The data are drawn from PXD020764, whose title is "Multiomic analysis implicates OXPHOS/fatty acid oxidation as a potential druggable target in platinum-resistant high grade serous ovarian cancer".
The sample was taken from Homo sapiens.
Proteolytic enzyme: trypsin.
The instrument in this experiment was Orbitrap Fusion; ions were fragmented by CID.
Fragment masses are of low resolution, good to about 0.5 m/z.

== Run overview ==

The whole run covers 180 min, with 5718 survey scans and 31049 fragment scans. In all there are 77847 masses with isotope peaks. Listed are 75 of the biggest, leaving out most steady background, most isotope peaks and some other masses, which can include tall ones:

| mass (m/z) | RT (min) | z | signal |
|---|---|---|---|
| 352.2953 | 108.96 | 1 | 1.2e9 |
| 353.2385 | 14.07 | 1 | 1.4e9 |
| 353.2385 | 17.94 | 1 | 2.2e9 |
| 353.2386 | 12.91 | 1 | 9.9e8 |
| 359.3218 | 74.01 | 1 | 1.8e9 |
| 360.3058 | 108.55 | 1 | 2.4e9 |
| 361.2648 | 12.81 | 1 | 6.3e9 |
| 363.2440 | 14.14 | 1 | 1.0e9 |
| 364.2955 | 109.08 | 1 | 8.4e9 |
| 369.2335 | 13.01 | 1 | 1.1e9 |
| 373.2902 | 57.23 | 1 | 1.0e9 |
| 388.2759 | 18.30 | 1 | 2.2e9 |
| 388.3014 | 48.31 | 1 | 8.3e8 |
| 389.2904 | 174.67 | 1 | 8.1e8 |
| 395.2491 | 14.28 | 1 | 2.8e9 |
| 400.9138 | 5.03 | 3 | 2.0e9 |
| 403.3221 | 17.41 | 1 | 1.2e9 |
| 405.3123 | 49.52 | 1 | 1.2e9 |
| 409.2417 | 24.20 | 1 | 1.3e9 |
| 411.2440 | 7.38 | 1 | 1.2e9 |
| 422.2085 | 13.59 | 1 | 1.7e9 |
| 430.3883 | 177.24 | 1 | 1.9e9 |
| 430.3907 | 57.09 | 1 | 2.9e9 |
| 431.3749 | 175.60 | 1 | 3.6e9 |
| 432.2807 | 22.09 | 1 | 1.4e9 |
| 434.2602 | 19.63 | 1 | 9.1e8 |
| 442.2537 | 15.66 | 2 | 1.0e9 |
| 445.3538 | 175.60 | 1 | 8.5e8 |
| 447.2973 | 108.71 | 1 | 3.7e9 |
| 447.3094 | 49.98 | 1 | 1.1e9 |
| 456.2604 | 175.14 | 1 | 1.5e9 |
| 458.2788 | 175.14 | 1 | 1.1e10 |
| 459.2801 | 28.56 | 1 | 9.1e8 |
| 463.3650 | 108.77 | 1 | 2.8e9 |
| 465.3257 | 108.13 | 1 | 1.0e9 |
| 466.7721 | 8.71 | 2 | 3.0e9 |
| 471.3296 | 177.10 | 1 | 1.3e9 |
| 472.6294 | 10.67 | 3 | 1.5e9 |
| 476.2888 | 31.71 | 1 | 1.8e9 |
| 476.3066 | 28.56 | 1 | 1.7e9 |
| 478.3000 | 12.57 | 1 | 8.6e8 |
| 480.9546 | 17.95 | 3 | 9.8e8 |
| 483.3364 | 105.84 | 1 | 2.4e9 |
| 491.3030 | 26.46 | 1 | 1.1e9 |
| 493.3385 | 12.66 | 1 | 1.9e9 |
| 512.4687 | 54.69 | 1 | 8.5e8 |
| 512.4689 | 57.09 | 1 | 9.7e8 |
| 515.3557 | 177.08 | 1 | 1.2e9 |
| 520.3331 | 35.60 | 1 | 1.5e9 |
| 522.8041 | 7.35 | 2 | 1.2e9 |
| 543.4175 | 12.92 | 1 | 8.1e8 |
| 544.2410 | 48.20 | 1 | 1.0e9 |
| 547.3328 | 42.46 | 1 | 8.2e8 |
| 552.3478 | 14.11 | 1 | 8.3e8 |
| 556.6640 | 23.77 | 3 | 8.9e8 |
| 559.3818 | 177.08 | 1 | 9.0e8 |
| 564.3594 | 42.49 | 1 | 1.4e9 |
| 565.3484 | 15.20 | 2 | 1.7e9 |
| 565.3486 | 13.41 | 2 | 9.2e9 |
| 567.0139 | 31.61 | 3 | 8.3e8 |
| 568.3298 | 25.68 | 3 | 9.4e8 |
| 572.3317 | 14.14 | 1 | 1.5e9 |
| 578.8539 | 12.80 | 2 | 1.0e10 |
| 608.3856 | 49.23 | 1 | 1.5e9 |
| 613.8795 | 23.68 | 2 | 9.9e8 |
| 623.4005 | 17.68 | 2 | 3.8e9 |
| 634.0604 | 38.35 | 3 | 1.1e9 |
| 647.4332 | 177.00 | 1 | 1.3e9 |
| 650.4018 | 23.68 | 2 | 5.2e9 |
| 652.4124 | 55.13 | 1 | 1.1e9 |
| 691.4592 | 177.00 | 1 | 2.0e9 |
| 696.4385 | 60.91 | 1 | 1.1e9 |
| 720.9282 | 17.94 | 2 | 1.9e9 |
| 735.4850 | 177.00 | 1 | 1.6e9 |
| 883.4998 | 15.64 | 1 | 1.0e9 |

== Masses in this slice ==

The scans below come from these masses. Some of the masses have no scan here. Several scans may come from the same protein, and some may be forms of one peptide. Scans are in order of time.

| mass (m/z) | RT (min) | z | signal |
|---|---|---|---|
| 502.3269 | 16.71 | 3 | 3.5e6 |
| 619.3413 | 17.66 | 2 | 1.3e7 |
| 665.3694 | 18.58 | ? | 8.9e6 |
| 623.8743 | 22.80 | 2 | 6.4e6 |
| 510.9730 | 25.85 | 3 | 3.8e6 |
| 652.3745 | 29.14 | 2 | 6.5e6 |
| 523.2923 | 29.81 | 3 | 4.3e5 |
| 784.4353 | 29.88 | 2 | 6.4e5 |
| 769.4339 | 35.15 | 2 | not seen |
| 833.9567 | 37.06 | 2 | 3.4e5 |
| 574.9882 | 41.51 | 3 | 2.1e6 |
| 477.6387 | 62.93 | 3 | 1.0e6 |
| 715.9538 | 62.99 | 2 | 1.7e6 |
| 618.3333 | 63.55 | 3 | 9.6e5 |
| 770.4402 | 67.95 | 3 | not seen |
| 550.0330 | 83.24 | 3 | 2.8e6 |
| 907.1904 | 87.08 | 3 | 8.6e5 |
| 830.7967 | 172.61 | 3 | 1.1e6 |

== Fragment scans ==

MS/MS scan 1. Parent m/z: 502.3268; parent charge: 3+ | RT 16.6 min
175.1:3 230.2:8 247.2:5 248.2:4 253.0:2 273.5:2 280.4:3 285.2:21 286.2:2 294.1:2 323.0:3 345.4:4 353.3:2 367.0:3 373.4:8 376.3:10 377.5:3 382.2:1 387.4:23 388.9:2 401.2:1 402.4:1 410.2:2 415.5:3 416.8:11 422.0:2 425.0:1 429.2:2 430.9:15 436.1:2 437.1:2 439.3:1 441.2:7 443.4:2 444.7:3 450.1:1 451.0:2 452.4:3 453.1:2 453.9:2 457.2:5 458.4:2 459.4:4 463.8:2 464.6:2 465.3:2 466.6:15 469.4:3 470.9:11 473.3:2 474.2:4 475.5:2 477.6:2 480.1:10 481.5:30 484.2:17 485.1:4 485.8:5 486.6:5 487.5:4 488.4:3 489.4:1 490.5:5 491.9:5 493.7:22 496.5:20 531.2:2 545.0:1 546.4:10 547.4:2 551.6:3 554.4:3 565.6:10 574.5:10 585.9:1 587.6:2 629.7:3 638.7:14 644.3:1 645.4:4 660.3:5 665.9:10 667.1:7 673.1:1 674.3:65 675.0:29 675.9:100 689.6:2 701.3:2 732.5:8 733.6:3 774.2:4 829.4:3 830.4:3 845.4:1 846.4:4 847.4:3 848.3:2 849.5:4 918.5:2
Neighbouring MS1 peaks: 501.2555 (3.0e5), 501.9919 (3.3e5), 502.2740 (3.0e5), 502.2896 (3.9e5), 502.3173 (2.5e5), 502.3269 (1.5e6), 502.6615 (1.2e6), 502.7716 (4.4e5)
Best candidate: [+229.1629]-K[+229.1629]GESVK[+42.0106]K[+229.1629], near certain
Protein: Poly(rC)-binding protein 2 (PCBP2, Q15366)
Identified fragments:
387.4  b3^2
496.5  prec-H2O^3
430.9  b4^2
565.6  b6^2
546.4  y2
480.1  b5^2
376.3  y1
732.5  y4
645.4  y3
377.5  y1 13C
733.6  y4 13C
547.4  y2 13C
918.5  y6

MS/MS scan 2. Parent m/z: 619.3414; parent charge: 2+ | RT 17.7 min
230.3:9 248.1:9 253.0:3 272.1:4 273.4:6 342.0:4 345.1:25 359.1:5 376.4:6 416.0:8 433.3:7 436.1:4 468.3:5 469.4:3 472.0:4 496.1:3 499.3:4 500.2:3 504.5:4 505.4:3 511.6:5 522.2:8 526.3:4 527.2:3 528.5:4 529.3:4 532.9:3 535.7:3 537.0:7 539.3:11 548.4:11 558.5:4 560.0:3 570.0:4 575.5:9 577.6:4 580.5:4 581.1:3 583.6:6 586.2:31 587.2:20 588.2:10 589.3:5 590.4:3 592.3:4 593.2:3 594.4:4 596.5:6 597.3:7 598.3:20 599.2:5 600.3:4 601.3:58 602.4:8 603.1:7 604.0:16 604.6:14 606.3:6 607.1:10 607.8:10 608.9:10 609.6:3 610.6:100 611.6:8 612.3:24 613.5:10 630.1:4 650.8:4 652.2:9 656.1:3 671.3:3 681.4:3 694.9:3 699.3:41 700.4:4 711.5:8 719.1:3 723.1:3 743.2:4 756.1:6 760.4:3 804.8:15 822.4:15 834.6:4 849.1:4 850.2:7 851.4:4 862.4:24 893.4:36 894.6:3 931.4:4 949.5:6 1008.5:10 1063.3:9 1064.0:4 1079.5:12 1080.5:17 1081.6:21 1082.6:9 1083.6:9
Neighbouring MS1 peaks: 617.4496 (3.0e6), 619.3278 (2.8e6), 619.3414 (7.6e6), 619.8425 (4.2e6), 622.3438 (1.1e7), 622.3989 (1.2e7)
Best candidate: [+229.1629]-DAK[+42.0106]LYSNR, near certain
Protein: Stress-induced-phosphoprotein 1 (STIP1, P31948)
Identified fragments:
610.6  prec-H2O^2
699.3  b4
893.4  y7
586.2  b3
345.1  b1
862.4  b5
822.4  y6
539.3  y4
652.2  y5
949.5  b6
359.1  y3-NH3
700.4  b4 13C
272.1  y2-NH3
931.4  b6-H2O
894.6  y7 13C

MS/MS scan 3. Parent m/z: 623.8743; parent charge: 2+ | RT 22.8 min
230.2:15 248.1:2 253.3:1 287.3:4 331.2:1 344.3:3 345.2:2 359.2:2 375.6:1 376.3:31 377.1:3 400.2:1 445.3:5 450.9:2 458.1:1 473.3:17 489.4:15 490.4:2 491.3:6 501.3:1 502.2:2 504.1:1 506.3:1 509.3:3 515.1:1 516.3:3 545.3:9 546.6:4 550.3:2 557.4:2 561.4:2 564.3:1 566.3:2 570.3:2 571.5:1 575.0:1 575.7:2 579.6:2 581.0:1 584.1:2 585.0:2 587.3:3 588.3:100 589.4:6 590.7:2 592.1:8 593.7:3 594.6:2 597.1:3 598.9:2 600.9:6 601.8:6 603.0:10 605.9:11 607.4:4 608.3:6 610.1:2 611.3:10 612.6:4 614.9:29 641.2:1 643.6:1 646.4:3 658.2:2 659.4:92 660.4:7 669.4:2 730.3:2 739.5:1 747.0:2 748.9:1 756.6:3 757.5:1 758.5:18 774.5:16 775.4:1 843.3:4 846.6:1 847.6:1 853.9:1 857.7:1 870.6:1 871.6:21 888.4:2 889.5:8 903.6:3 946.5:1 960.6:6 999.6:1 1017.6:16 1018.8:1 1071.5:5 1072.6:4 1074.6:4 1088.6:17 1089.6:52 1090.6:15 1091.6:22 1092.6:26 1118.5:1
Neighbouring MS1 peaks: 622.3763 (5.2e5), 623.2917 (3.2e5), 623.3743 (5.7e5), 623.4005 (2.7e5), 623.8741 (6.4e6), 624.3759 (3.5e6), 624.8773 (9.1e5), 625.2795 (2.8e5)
Best candidate: [+229.1629]-GGEDK[+42.0106]LK[+229.1629], near certain
Protein: 14-3-3 protein epsilon (YWHAE, P62258)
Identified fragments:
588.3  b4
659.4  y3
376.3  y1
614.9  prec-H2O^2
871.6  b6
758.5  b5
473.3  b3
774.5  y4
489.4  y2
660.4  y3 13C
589.4  b4 13C
960.6  y6
445.3  a3
287.3  b1
903.6  y5
756.6  y4-H2O
377.1  y1 13C
344.3  b2
570.3  b4-H2O
490.4  y2 13C
775.4  y4 13C

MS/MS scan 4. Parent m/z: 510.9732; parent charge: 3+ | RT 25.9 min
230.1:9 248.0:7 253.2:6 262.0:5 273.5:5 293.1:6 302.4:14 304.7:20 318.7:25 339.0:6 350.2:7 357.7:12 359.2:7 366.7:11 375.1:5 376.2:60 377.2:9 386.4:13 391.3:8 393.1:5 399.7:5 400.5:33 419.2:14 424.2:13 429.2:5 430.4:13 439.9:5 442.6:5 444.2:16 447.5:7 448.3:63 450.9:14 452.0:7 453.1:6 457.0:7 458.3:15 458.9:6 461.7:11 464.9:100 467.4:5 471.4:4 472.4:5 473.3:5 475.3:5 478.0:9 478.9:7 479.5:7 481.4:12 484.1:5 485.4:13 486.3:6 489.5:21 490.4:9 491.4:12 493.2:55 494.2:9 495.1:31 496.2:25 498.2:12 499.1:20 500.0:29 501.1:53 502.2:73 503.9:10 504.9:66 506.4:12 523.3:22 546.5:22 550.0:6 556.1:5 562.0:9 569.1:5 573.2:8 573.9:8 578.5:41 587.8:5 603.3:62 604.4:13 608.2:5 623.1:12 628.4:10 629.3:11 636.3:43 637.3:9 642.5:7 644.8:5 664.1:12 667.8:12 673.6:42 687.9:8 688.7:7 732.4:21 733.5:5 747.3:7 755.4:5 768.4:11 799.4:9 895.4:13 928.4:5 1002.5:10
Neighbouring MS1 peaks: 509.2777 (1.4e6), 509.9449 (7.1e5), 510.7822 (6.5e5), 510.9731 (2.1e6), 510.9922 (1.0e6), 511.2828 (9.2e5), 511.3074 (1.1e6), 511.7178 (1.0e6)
Best candidate: [+229.1629]-GHVIYEGK[+42.0106]K[+229.1629], near certain
Protein: Nuclear receptor corepressor 2 (NCOR2, Q9Y618)
Identified fragments:
464.9  b6^2
448.3  y5^2
603.3  y3
376.2  y1
493.2  b7^2
636.3  b4
578.5  b8^2
400.5  b5^2
318.7  b4^2
546.5  y2
523.3  b3
732.4  y4
302.4  y3^2
424.2  b2
895.4  y5
604.4  y3 13C
623.1  y8^2
366.7  y4^2
799.4  b5
377.2  y1 13C
637.3  b4 13C
391.3  b5-H2O^2
359.2  y1-NH3
928.4  b6
733.5  y4 13C

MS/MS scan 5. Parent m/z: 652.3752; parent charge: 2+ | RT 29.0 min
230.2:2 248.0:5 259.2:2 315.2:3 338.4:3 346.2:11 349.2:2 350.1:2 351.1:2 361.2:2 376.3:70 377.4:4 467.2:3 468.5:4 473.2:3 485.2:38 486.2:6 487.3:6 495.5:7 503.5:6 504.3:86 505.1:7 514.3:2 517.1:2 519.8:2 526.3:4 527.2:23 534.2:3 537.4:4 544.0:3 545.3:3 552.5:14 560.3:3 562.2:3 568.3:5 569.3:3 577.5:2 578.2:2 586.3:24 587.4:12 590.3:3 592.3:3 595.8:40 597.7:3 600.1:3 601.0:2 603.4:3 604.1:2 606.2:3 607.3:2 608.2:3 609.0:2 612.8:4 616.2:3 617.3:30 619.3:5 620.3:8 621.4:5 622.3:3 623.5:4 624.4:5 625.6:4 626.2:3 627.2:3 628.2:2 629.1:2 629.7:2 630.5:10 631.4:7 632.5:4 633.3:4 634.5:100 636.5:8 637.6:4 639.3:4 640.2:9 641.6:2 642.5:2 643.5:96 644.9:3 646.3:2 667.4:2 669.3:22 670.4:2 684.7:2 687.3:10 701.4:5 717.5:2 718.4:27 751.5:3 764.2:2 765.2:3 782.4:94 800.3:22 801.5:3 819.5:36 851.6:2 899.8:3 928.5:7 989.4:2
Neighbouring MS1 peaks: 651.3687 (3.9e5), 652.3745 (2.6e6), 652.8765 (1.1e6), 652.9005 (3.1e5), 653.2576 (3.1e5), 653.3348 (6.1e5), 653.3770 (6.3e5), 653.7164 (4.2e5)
Best candidate: [+42.0106]-ASNK[+42.0106]TTLQK[+229.1629], near certain
Protein: Chromobox protein homolog 3 (CBX3, Q13185)
Identified fragments:
643.5  prec-H2O^2
782.4  b7-H2O
504.3  y2
376.3  y1
595.8  y8^2
485.2  b4
819.5  y5
617.3  y3
718.4  y4
586.3  b5
669.3  b6-H2O
800.3  b7
552.5  y7^2
587.4  b5 13C
687.3  b6
928.5  b8
505.1  y2 13C
487.3  y2-NH3
568.3  b5-H2O
701.4  y4-NH3
377.4  y1 13C
467.2  b4-H2O
315.2  b3

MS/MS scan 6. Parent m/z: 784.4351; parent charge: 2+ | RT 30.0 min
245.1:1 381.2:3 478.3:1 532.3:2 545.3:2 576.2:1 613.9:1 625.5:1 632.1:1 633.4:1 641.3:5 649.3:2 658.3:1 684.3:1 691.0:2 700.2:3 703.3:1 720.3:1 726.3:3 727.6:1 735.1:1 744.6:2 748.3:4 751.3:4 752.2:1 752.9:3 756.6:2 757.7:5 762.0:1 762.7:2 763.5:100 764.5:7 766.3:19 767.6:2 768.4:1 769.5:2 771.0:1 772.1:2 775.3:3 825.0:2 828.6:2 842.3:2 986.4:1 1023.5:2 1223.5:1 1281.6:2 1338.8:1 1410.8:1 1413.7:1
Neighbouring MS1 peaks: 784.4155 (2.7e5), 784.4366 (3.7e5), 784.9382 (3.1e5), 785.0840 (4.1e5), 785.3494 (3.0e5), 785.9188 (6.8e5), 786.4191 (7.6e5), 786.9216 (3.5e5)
Best candidate: [+229.1629]-GPPTGSPAESIK[+42.0106]R, very likely
Protein: Ataxin-7 (ATXN7, O15265)
Identified fragments:
641.3  y12^2
775.3  prec-H2O^2
726.3  b6
842.3  y7
1023.5  b9
545.3  y4

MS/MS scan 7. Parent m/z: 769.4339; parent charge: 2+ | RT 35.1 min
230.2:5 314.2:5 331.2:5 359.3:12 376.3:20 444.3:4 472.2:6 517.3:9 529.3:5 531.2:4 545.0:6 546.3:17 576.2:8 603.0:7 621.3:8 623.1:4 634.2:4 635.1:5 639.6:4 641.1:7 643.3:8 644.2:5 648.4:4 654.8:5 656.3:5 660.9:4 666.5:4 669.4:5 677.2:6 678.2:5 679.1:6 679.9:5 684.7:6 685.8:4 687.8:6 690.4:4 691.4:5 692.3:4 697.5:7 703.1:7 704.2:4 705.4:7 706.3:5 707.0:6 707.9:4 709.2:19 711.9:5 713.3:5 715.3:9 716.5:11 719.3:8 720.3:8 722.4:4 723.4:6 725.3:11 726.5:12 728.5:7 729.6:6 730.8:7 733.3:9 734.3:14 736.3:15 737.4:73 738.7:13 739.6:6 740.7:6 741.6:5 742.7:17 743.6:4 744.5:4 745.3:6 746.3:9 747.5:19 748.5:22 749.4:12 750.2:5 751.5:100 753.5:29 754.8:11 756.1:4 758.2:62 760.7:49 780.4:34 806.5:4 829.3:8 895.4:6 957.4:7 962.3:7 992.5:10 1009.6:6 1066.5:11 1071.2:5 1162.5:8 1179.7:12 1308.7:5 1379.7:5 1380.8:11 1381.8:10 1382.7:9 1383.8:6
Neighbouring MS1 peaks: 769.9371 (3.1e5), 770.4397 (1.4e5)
Best candidate: [+229.1629]-ELGNDAYK[+42.0106]K[+229.1629], near certain
Protein: Stress-induced-phosphoprotein 1 (STIP1, P31948)
Identified fragments:
758.2  b5
760.7  prec-H2O^2
780.4  y4
376.3  y1
709.2  y3
546.3  y2
359.3  b1 or y1-NH3
1179.7  y8
1066.5  y7
992.5  b7
829.3  b6
643.3  b4
472.2  b2
895.4  y5
1009.6  y6
331.2  a1
691.4  y3-H2O
444.3  a2

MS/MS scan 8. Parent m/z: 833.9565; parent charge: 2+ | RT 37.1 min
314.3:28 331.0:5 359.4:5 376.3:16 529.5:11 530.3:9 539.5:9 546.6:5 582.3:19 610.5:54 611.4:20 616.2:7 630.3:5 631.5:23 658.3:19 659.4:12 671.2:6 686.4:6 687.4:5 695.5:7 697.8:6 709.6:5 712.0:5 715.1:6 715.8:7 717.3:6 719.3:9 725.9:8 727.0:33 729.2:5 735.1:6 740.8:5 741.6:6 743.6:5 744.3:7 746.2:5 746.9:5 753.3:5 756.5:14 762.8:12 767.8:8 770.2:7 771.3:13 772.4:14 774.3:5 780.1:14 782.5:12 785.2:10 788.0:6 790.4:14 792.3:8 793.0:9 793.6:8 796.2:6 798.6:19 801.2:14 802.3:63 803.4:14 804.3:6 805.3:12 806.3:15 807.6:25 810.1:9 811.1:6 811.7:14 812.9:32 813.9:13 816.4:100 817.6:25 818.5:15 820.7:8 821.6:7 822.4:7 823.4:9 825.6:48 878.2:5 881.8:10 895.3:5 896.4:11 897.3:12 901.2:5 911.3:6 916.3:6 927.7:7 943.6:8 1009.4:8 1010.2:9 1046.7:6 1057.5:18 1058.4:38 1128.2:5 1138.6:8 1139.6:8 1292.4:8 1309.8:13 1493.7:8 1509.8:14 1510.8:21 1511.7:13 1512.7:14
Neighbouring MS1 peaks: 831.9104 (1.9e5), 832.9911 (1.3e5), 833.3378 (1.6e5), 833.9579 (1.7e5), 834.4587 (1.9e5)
Best candidate: [+229.1629]-EK[+42.0106]ELGNDAYK[+229.1629], near certain
Protein: Stress-induced-phosphoprotein 1 (STIP1, P31948)
Identified fragments:
610.5  y3
611.4  y3 13C
658.3  b3
1057.5  b7
376.3  y1
771.3  b4
529.5  b2 or b7^2
896.4  y6
539.5  y2
1138.6  y8
1009.4  y7
1139.6  y8 13C
753.3  b4-H2O
630.3  a3
331.0  a1

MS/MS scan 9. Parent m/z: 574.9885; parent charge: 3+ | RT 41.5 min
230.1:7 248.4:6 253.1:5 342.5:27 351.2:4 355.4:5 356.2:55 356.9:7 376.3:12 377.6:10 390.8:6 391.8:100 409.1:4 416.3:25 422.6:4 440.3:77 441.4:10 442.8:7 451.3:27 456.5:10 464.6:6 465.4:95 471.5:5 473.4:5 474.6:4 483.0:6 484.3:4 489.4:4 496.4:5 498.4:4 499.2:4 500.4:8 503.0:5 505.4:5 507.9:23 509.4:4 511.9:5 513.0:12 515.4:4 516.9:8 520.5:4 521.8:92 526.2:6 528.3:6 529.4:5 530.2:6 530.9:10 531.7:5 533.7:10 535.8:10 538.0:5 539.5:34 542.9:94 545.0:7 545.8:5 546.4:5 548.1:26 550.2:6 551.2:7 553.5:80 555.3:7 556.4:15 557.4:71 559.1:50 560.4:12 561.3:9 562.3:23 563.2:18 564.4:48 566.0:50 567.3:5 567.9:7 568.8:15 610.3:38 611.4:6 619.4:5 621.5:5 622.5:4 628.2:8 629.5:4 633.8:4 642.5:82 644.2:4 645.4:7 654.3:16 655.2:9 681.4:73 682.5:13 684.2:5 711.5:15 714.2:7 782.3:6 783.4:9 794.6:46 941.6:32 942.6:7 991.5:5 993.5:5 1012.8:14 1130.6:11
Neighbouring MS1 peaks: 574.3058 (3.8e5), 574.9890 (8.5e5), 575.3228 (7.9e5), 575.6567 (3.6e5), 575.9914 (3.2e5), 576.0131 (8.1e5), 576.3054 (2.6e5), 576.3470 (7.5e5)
Best candidate: [+229.1629]-ADTGHAFLAK[+42.0106]PPAR, near certain
Protein: Nuclear receptor corepressor 2 (NCOR2, Q9Y618)
Identified fragments:
391.8  b6^2
465.4  b7^2
521.8  b8^2
642.5  b10^2
440.3  y4
681.4  y6
557.4  b9^2
356.2  b5^2
794.6  y7
610.3  y5
941.6  y8
416.3  b2
654.3  y12^2
711.5  b5
556.4  b4-H2O
682.5  y6 13C
513.0  b8-H2O^2
456.5  b7-H2O^2
441.4  y4 13C
942.6  y8 13C
611.4  y5 13C
471.5  y8^2
489.4  a3

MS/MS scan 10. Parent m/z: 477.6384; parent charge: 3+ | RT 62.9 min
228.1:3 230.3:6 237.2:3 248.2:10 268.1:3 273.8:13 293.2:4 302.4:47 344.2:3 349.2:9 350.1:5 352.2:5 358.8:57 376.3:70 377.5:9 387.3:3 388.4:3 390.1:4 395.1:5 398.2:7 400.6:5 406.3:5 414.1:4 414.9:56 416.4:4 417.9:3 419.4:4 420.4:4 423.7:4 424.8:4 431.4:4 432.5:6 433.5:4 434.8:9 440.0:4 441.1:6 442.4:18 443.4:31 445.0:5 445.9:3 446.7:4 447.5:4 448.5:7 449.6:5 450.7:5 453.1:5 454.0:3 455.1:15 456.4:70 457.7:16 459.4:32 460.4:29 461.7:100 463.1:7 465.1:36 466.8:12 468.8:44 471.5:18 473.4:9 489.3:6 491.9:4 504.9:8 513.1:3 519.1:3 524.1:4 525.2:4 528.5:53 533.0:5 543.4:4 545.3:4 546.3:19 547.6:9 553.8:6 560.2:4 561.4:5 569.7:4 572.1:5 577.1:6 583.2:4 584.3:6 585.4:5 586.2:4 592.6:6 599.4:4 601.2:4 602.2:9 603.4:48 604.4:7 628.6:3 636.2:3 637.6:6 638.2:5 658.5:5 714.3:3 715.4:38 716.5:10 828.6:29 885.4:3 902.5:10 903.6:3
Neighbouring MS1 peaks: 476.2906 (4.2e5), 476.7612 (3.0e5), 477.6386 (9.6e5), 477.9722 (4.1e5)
Best candidate: [+229.1629]-EVGSIIGK[+42.0106]K[+229.1629], very likely
Protein: Poly(rC)-binding protein 2 (PCBP2, Q15366) (or a close relative)
Identified fragments:
376.3  y1
358.8  y4^2
414.9  b6^2
528.5  b8^2
603.4  y3
715.4  b5
443.4  b7^2
828.6  b6
546.3  y2
273.8  y2^2
602.2  b4
434.8  b7-H2O^2 or b7-NH3^2
349.2  b5-H2O^2
604.4  y3 13C

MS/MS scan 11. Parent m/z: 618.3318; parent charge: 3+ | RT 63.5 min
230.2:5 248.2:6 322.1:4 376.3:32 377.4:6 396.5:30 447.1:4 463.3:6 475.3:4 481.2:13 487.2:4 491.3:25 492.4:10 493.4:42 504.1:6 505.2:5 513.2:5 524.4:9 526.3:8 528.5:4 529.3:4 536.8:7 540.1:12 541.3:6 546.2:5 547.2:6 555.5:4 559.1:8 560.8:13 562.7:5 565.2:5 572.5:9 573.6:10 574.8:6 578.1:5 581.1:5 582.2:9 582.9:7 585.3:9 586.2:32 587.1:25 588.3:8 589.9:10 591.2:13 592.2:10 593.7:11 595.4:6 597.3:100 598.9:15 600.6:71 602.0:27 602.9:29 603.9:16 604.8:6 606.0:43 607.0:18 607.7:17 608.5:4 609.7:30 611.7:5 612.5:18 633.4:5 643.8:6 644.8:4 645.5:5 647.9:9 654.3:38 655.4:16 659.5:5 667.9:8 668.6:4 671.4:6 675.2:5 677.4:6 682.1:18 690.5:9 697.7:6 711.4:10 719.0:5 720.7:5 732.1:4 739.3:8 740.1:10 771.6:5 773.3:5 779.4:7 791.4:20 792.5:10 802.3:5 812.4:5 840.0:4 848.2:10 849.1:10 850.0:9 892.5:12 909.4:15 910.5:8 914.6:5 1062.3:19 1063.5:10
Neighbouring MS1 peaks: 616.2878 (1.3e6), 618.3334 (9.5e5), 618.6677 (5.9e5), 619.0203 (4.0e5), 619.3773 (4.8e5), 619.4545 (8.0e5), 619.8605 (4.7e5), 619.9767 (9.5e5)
Best candidate: [+229.1629]-DFDTALK[+42.0106]HYDK[+229.1629], near certain
Protein: Stress-induced-phosphoprotein 1 (STIP1, P31948)
Identified fragments:
600.6  b8^2
493.4  b10^3
654.3  y3
376.3  y1
396.5  y4^2
491.3  y2
791.4  y4
612.5  prec-H2O^3
682.1  b9^2
655.4  y3 13C
481.2  y5^2
892.5  b6
492.4  y2 13C
792.5  y4 13C
573.6  y7^2
779.4  b5
377.4  y1 13C

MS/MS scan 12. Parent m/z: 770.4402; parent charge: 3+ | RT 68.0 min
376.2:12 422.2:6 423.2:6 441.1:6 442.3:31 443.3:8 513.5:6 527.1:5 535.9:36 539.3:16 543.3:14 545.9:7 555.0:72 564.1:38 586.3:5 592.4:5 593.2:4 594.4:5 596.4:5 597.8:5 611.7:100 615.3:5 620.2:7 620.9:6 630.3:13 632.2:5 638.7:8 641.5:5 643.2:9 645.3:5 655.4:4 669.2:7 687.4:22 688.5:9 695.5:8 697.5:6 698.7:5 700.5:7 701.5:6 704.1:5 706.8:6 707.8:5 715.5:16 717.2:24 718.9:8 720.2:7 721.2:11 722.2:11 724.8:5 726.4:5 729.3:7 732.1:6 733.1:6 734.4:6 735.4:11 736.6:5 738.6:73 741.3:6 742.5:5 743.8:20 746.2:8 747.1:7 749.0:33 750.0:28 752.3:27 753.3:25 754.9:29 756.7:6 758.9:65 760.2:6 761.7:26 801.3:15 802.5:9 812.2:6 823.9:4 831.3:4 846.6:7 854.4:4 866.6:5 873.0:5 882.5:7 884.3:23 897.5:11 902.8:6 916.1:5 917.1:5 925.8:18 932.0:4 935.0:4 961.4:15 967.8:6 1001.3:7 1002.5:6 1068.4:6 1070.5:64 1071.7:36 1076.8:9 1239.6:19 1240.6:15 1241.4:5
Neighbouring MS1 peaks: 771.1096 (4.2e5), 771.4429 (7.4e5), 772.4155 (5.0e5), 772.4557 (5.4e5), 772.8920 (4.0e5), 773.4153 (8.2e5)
Best candidate: [+229.1629]-TIAATPIQTLPQSQSTPK[+42.0106]R, near certain
Protein: POU domain, class 2, transcription factor 1 (POU2F1, P14859)
Identified fragments:
611.7  b10-H2O^2
555.0  b9-H2O^2
1070.5  y9
564.1  b9^2
535.9  y9^2
1071.7  y9 13C
442.3  y3
884.3  b15^2
687.4  b5
1239.6  b10
1240.6  b10 13C
543.3  y4
630.3  y5
897.5  b7
643.2  y11^2
688.5  b5 13C
443.3  y3 13C
741.3  y6-NH3
586.3  b4
592.4  y10^2

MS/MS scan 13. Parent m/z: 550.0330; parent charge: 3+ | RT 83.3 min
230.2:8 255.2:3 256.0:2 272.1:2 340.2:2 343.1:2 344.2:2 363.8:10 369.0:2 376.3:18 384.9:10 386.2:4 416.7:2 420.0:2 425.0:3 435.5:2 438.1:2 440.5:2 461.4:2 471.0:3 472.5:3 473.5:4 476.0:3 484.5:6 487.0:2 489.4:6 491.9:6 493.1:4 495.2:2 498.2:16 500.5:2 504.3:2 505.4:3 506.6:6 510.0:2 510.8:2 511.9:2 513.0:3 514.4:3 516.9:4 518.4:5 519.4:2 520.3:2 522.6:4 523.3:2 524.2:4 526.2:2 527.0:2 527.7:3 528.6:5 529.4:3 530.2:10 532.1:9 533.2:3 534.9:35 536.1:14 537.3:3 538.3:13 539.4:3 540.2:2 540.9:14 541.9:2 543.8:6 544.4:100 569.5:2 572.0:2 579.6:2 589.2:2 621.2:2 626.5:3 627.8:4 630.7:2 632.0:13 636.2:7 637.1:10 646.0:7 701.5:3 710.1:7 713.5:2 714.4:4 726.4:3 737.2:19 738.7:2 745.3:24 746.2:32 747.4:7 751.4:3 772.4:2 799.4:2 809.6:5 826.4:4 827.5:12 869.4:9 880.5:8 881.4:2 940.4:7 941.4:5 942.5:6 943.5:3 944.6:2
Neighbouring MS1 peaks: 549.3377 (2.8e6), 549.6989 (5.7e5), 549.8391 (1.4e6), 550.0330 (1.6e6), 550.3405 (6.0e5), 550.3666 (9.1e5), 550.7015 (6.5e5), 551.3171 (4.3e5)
Best candidate: [+229.1629]-RIIRPFFLK[+229.1629], very likely
Protein: Receptor expression-enhancing protein 5 (REEP5, Q00765)
Identified fragments:
544.4  prec-H2O^3
376.3  y1
498.2  b6-H2O^2 or b6-NH3^2
632.0  y8^2
637.1  b8^2
384.9  b4^2
880.5  y5
489.4  y2
386.2  b1
881.4  y5 13C

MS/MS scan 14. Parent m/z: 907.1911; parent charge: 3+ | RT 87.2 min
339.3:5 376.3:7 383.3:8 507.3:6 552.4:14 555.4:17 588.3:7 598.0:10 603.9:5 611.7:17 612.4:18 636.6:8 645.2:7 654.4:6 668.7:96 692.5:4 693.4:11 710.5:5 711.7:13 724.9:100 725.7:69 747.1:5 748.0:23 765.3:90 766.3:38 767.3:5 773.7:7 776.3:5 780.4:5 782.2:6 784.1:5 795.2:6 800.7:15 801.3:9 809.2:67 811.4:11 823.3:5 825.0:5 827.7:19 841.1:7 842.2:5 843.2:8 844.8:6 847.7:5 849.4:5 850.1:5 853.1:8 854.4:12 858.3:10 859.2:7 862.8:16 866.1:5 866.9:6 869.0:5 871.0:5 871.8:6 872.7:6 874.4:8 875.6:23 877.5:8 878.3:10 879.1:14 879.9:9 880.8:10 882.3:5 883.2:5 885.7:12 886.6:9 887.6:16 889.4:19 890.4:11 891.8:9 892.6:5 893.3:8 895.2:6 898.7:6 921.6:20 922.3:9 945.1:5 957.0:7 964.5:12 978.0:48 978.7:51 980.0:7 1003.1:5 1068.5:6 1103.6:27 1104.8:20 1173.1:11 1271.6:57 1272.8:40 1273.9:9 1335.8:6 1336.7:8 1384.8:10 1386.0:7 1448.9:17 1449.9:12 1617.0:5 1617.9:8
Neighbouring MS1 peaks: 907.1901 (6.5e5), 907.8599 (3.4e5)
Best candidate: [+229.1629]-RGPSTPGGK[+42.0106]LILPAPQIPPPNNAR, very likely
Protein: AT-rich interactive domain-containing protein 2 (ARID2, Q68CP9)
Identified fragments:
724.9  b12^2
668.7  b11^2
765.3  y7
809.2  b14^2
1271.6  y12
978.0  b17^2
766.3  y7 13C
1103.6  y10
1104.8  y10 13C
921.6  b16^2 or b8-H2O
1448.9  b12
555.4  b9^2
552.4  y10^2
1449.9  b12 13C
693.4  y13^2
878.3  y8
1384.8  y13
383.3  y7^2
636.6  y12^2
773.7  b13^2
1386.0  y13 13C
1335.8  b11
710.5  b5-H2O
1617.0  b14

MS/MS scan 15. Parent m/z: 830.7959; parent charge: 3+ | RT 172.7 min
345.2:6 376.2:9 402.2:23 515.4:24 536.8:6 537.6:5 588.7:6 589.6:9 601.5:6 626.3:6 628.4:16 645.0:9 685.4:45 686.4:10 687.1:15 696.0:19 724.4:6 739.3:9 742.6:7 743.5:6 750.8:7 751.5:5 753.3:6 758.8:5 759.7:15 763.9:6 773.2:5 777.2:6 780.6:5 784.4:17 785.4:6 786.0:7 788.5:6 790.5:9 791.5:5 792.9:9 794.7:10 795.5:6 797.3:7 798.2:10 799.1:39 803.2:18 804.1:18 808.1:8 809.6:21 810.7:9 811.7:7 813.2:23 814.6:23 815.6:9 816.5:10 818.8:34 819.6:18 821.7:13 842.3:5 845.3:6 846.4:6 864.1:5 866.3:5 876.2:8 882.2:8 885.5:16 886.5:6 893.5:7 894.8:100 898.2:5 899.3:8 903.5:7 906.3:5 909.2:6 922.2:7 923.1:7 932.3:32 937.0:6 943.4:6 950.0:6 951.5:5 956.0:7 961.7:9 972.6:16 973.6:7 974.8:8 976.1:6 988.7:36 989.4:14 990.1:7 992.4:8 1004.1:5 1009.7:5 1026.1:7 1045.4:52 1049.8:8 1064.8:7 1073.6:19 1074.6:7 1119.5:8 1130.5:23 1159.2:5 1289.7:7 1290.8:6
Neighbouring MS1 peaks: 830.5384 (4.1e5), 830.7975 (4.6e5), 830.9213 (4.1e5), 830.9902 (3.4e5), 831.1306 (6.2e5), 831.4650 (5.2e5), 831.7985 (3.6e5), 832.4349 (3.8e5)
Best candidate: [+229.1629]-PLWLC[+57.0215]GYGLTQSTVGIIGLGR, near certain
Protein: Glyoxylate reductase/hydroxypyruvate reductase (GRHPR, Q9UBQ7)
Identified fragments:
1045.4  b17^2
685.4  y7
988.7  b16^2
932.3  b15^2
515.4  y5
1130.5  b19^2
402.2  y4
1073.6  b18^2 or y20-H2O^2
696.0  b10^2
784.4  y8
628.4  y6
972.6  y10
885.5  y9
739.3  b4
1119.5  b7
1026.1  y19^2
973.6  y10 13C
1289.7  b9
1290.8  b9 13C
345.2  y3
886.5  y9 13C
601.5  y12^2
785.4  y8 13C
626.3  b3

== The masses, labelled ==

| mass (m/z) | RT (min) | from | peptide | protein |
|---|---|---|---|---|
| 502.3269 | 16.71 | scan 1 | [+229.1629]-K[+229.1629]GESVK[+42.0106]K[+229.1629] | PCBP2 |
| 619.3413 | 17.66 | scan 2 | [+229.1629]-DAK[+42.0106]LYSNR | STIP1 |
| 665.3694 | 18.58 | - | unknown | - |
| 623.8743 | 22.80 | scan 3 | [+229.1629]-GGEDK[+42.0106]LK[+229.1629] | YWHAE |
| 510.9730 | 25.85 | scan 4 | [+229.1629]-GHVIYEGK[+42.0106]K[+229.1629] | NCOR2 |
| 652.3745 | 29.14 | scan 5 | [+42.0106]-ASNK[+42.0106]TTLQK[+229.1629] | CBX3 |
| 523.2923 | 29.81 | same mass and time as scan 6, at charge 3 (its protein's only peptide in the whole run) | [+229.1629]-GPPTGSPAESIK[+42.0106]R | ATXN7 (rests on one peptide) |
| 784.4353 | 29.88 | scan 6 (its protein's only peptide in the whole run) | [+229.1629]-GPPTGSPAESIK[+42.0106]R | ATXN7 (rests on one peptide) |
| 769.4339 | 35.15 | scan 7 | [+229.1629]-ELGNDAYK[+42.0106]K[+229.1629] | STIP1 |
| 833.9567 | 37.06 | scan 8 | [+229.1629]-EK[+42.0106]ELGNDAYK[+229.1629] | STIP1 |
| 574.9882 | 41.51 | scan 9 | [+229.1629]-ADTGHAFLAK[+42.0106]PPAR | NCOR2 |
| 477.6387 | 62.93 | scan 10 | [+229.1629]-EVGSIIGK[+42.0106]K[+229.1629] | PCBP2 (or a close relative) |
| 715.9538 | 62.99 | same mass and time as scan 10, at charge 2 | [+229.1629]-EVGSIIGK[+42.0106]K[+229.1629] | PCBP2 (or a close relative) |
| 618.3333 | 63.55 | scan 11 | [+229.1629]-DFDTALK[+42.0106]HYDK[+229.1629] | STIP1 |
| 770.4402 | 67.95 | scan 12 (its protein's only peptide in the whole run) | [+229.1629]-TIAATPIQTLPQSQSTPK[+42.0106]R | POU2F1 (rests on one peptide) |
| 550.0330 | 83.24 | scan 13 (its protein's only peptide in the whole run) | [+229.1629]-RIIRPFFLK[+229.1629] | REEP5 (rests on one peptide) |
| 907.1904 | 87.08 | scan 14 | [+229.1629]-RGPSTPGGK[+42.0106]LILPAPQIPPPNNAR | ARID2 |
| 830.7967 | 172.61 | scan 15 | [+229.1629]-PLWLC[+57.0215]GYGLTQSTVGIIGLGR | GRHPR |

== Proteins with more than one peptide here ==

- Scans 1 and 10: 2 peptides of Poly(rC)-binding protein 2 (PCBP2, Q15366). These scans cover residues 24-38 of its 365 residues. 1 of the peptides could also come from a close relative.
- Scans 2, 7, 8 and 11: 4 peptides of Stress-induced-phosphoprotein 1 (STIP1, P31948). These scans cover residues 228-238, 240-250 and 393-400 of its 543 residues.
- Scans 4 and 9: 2 peptides of Nuclear receptor corepressor 2 (NCOR2, Q9Y618). These scans cover residues 1266-1274 and 1950-1963 of its 2514 residues.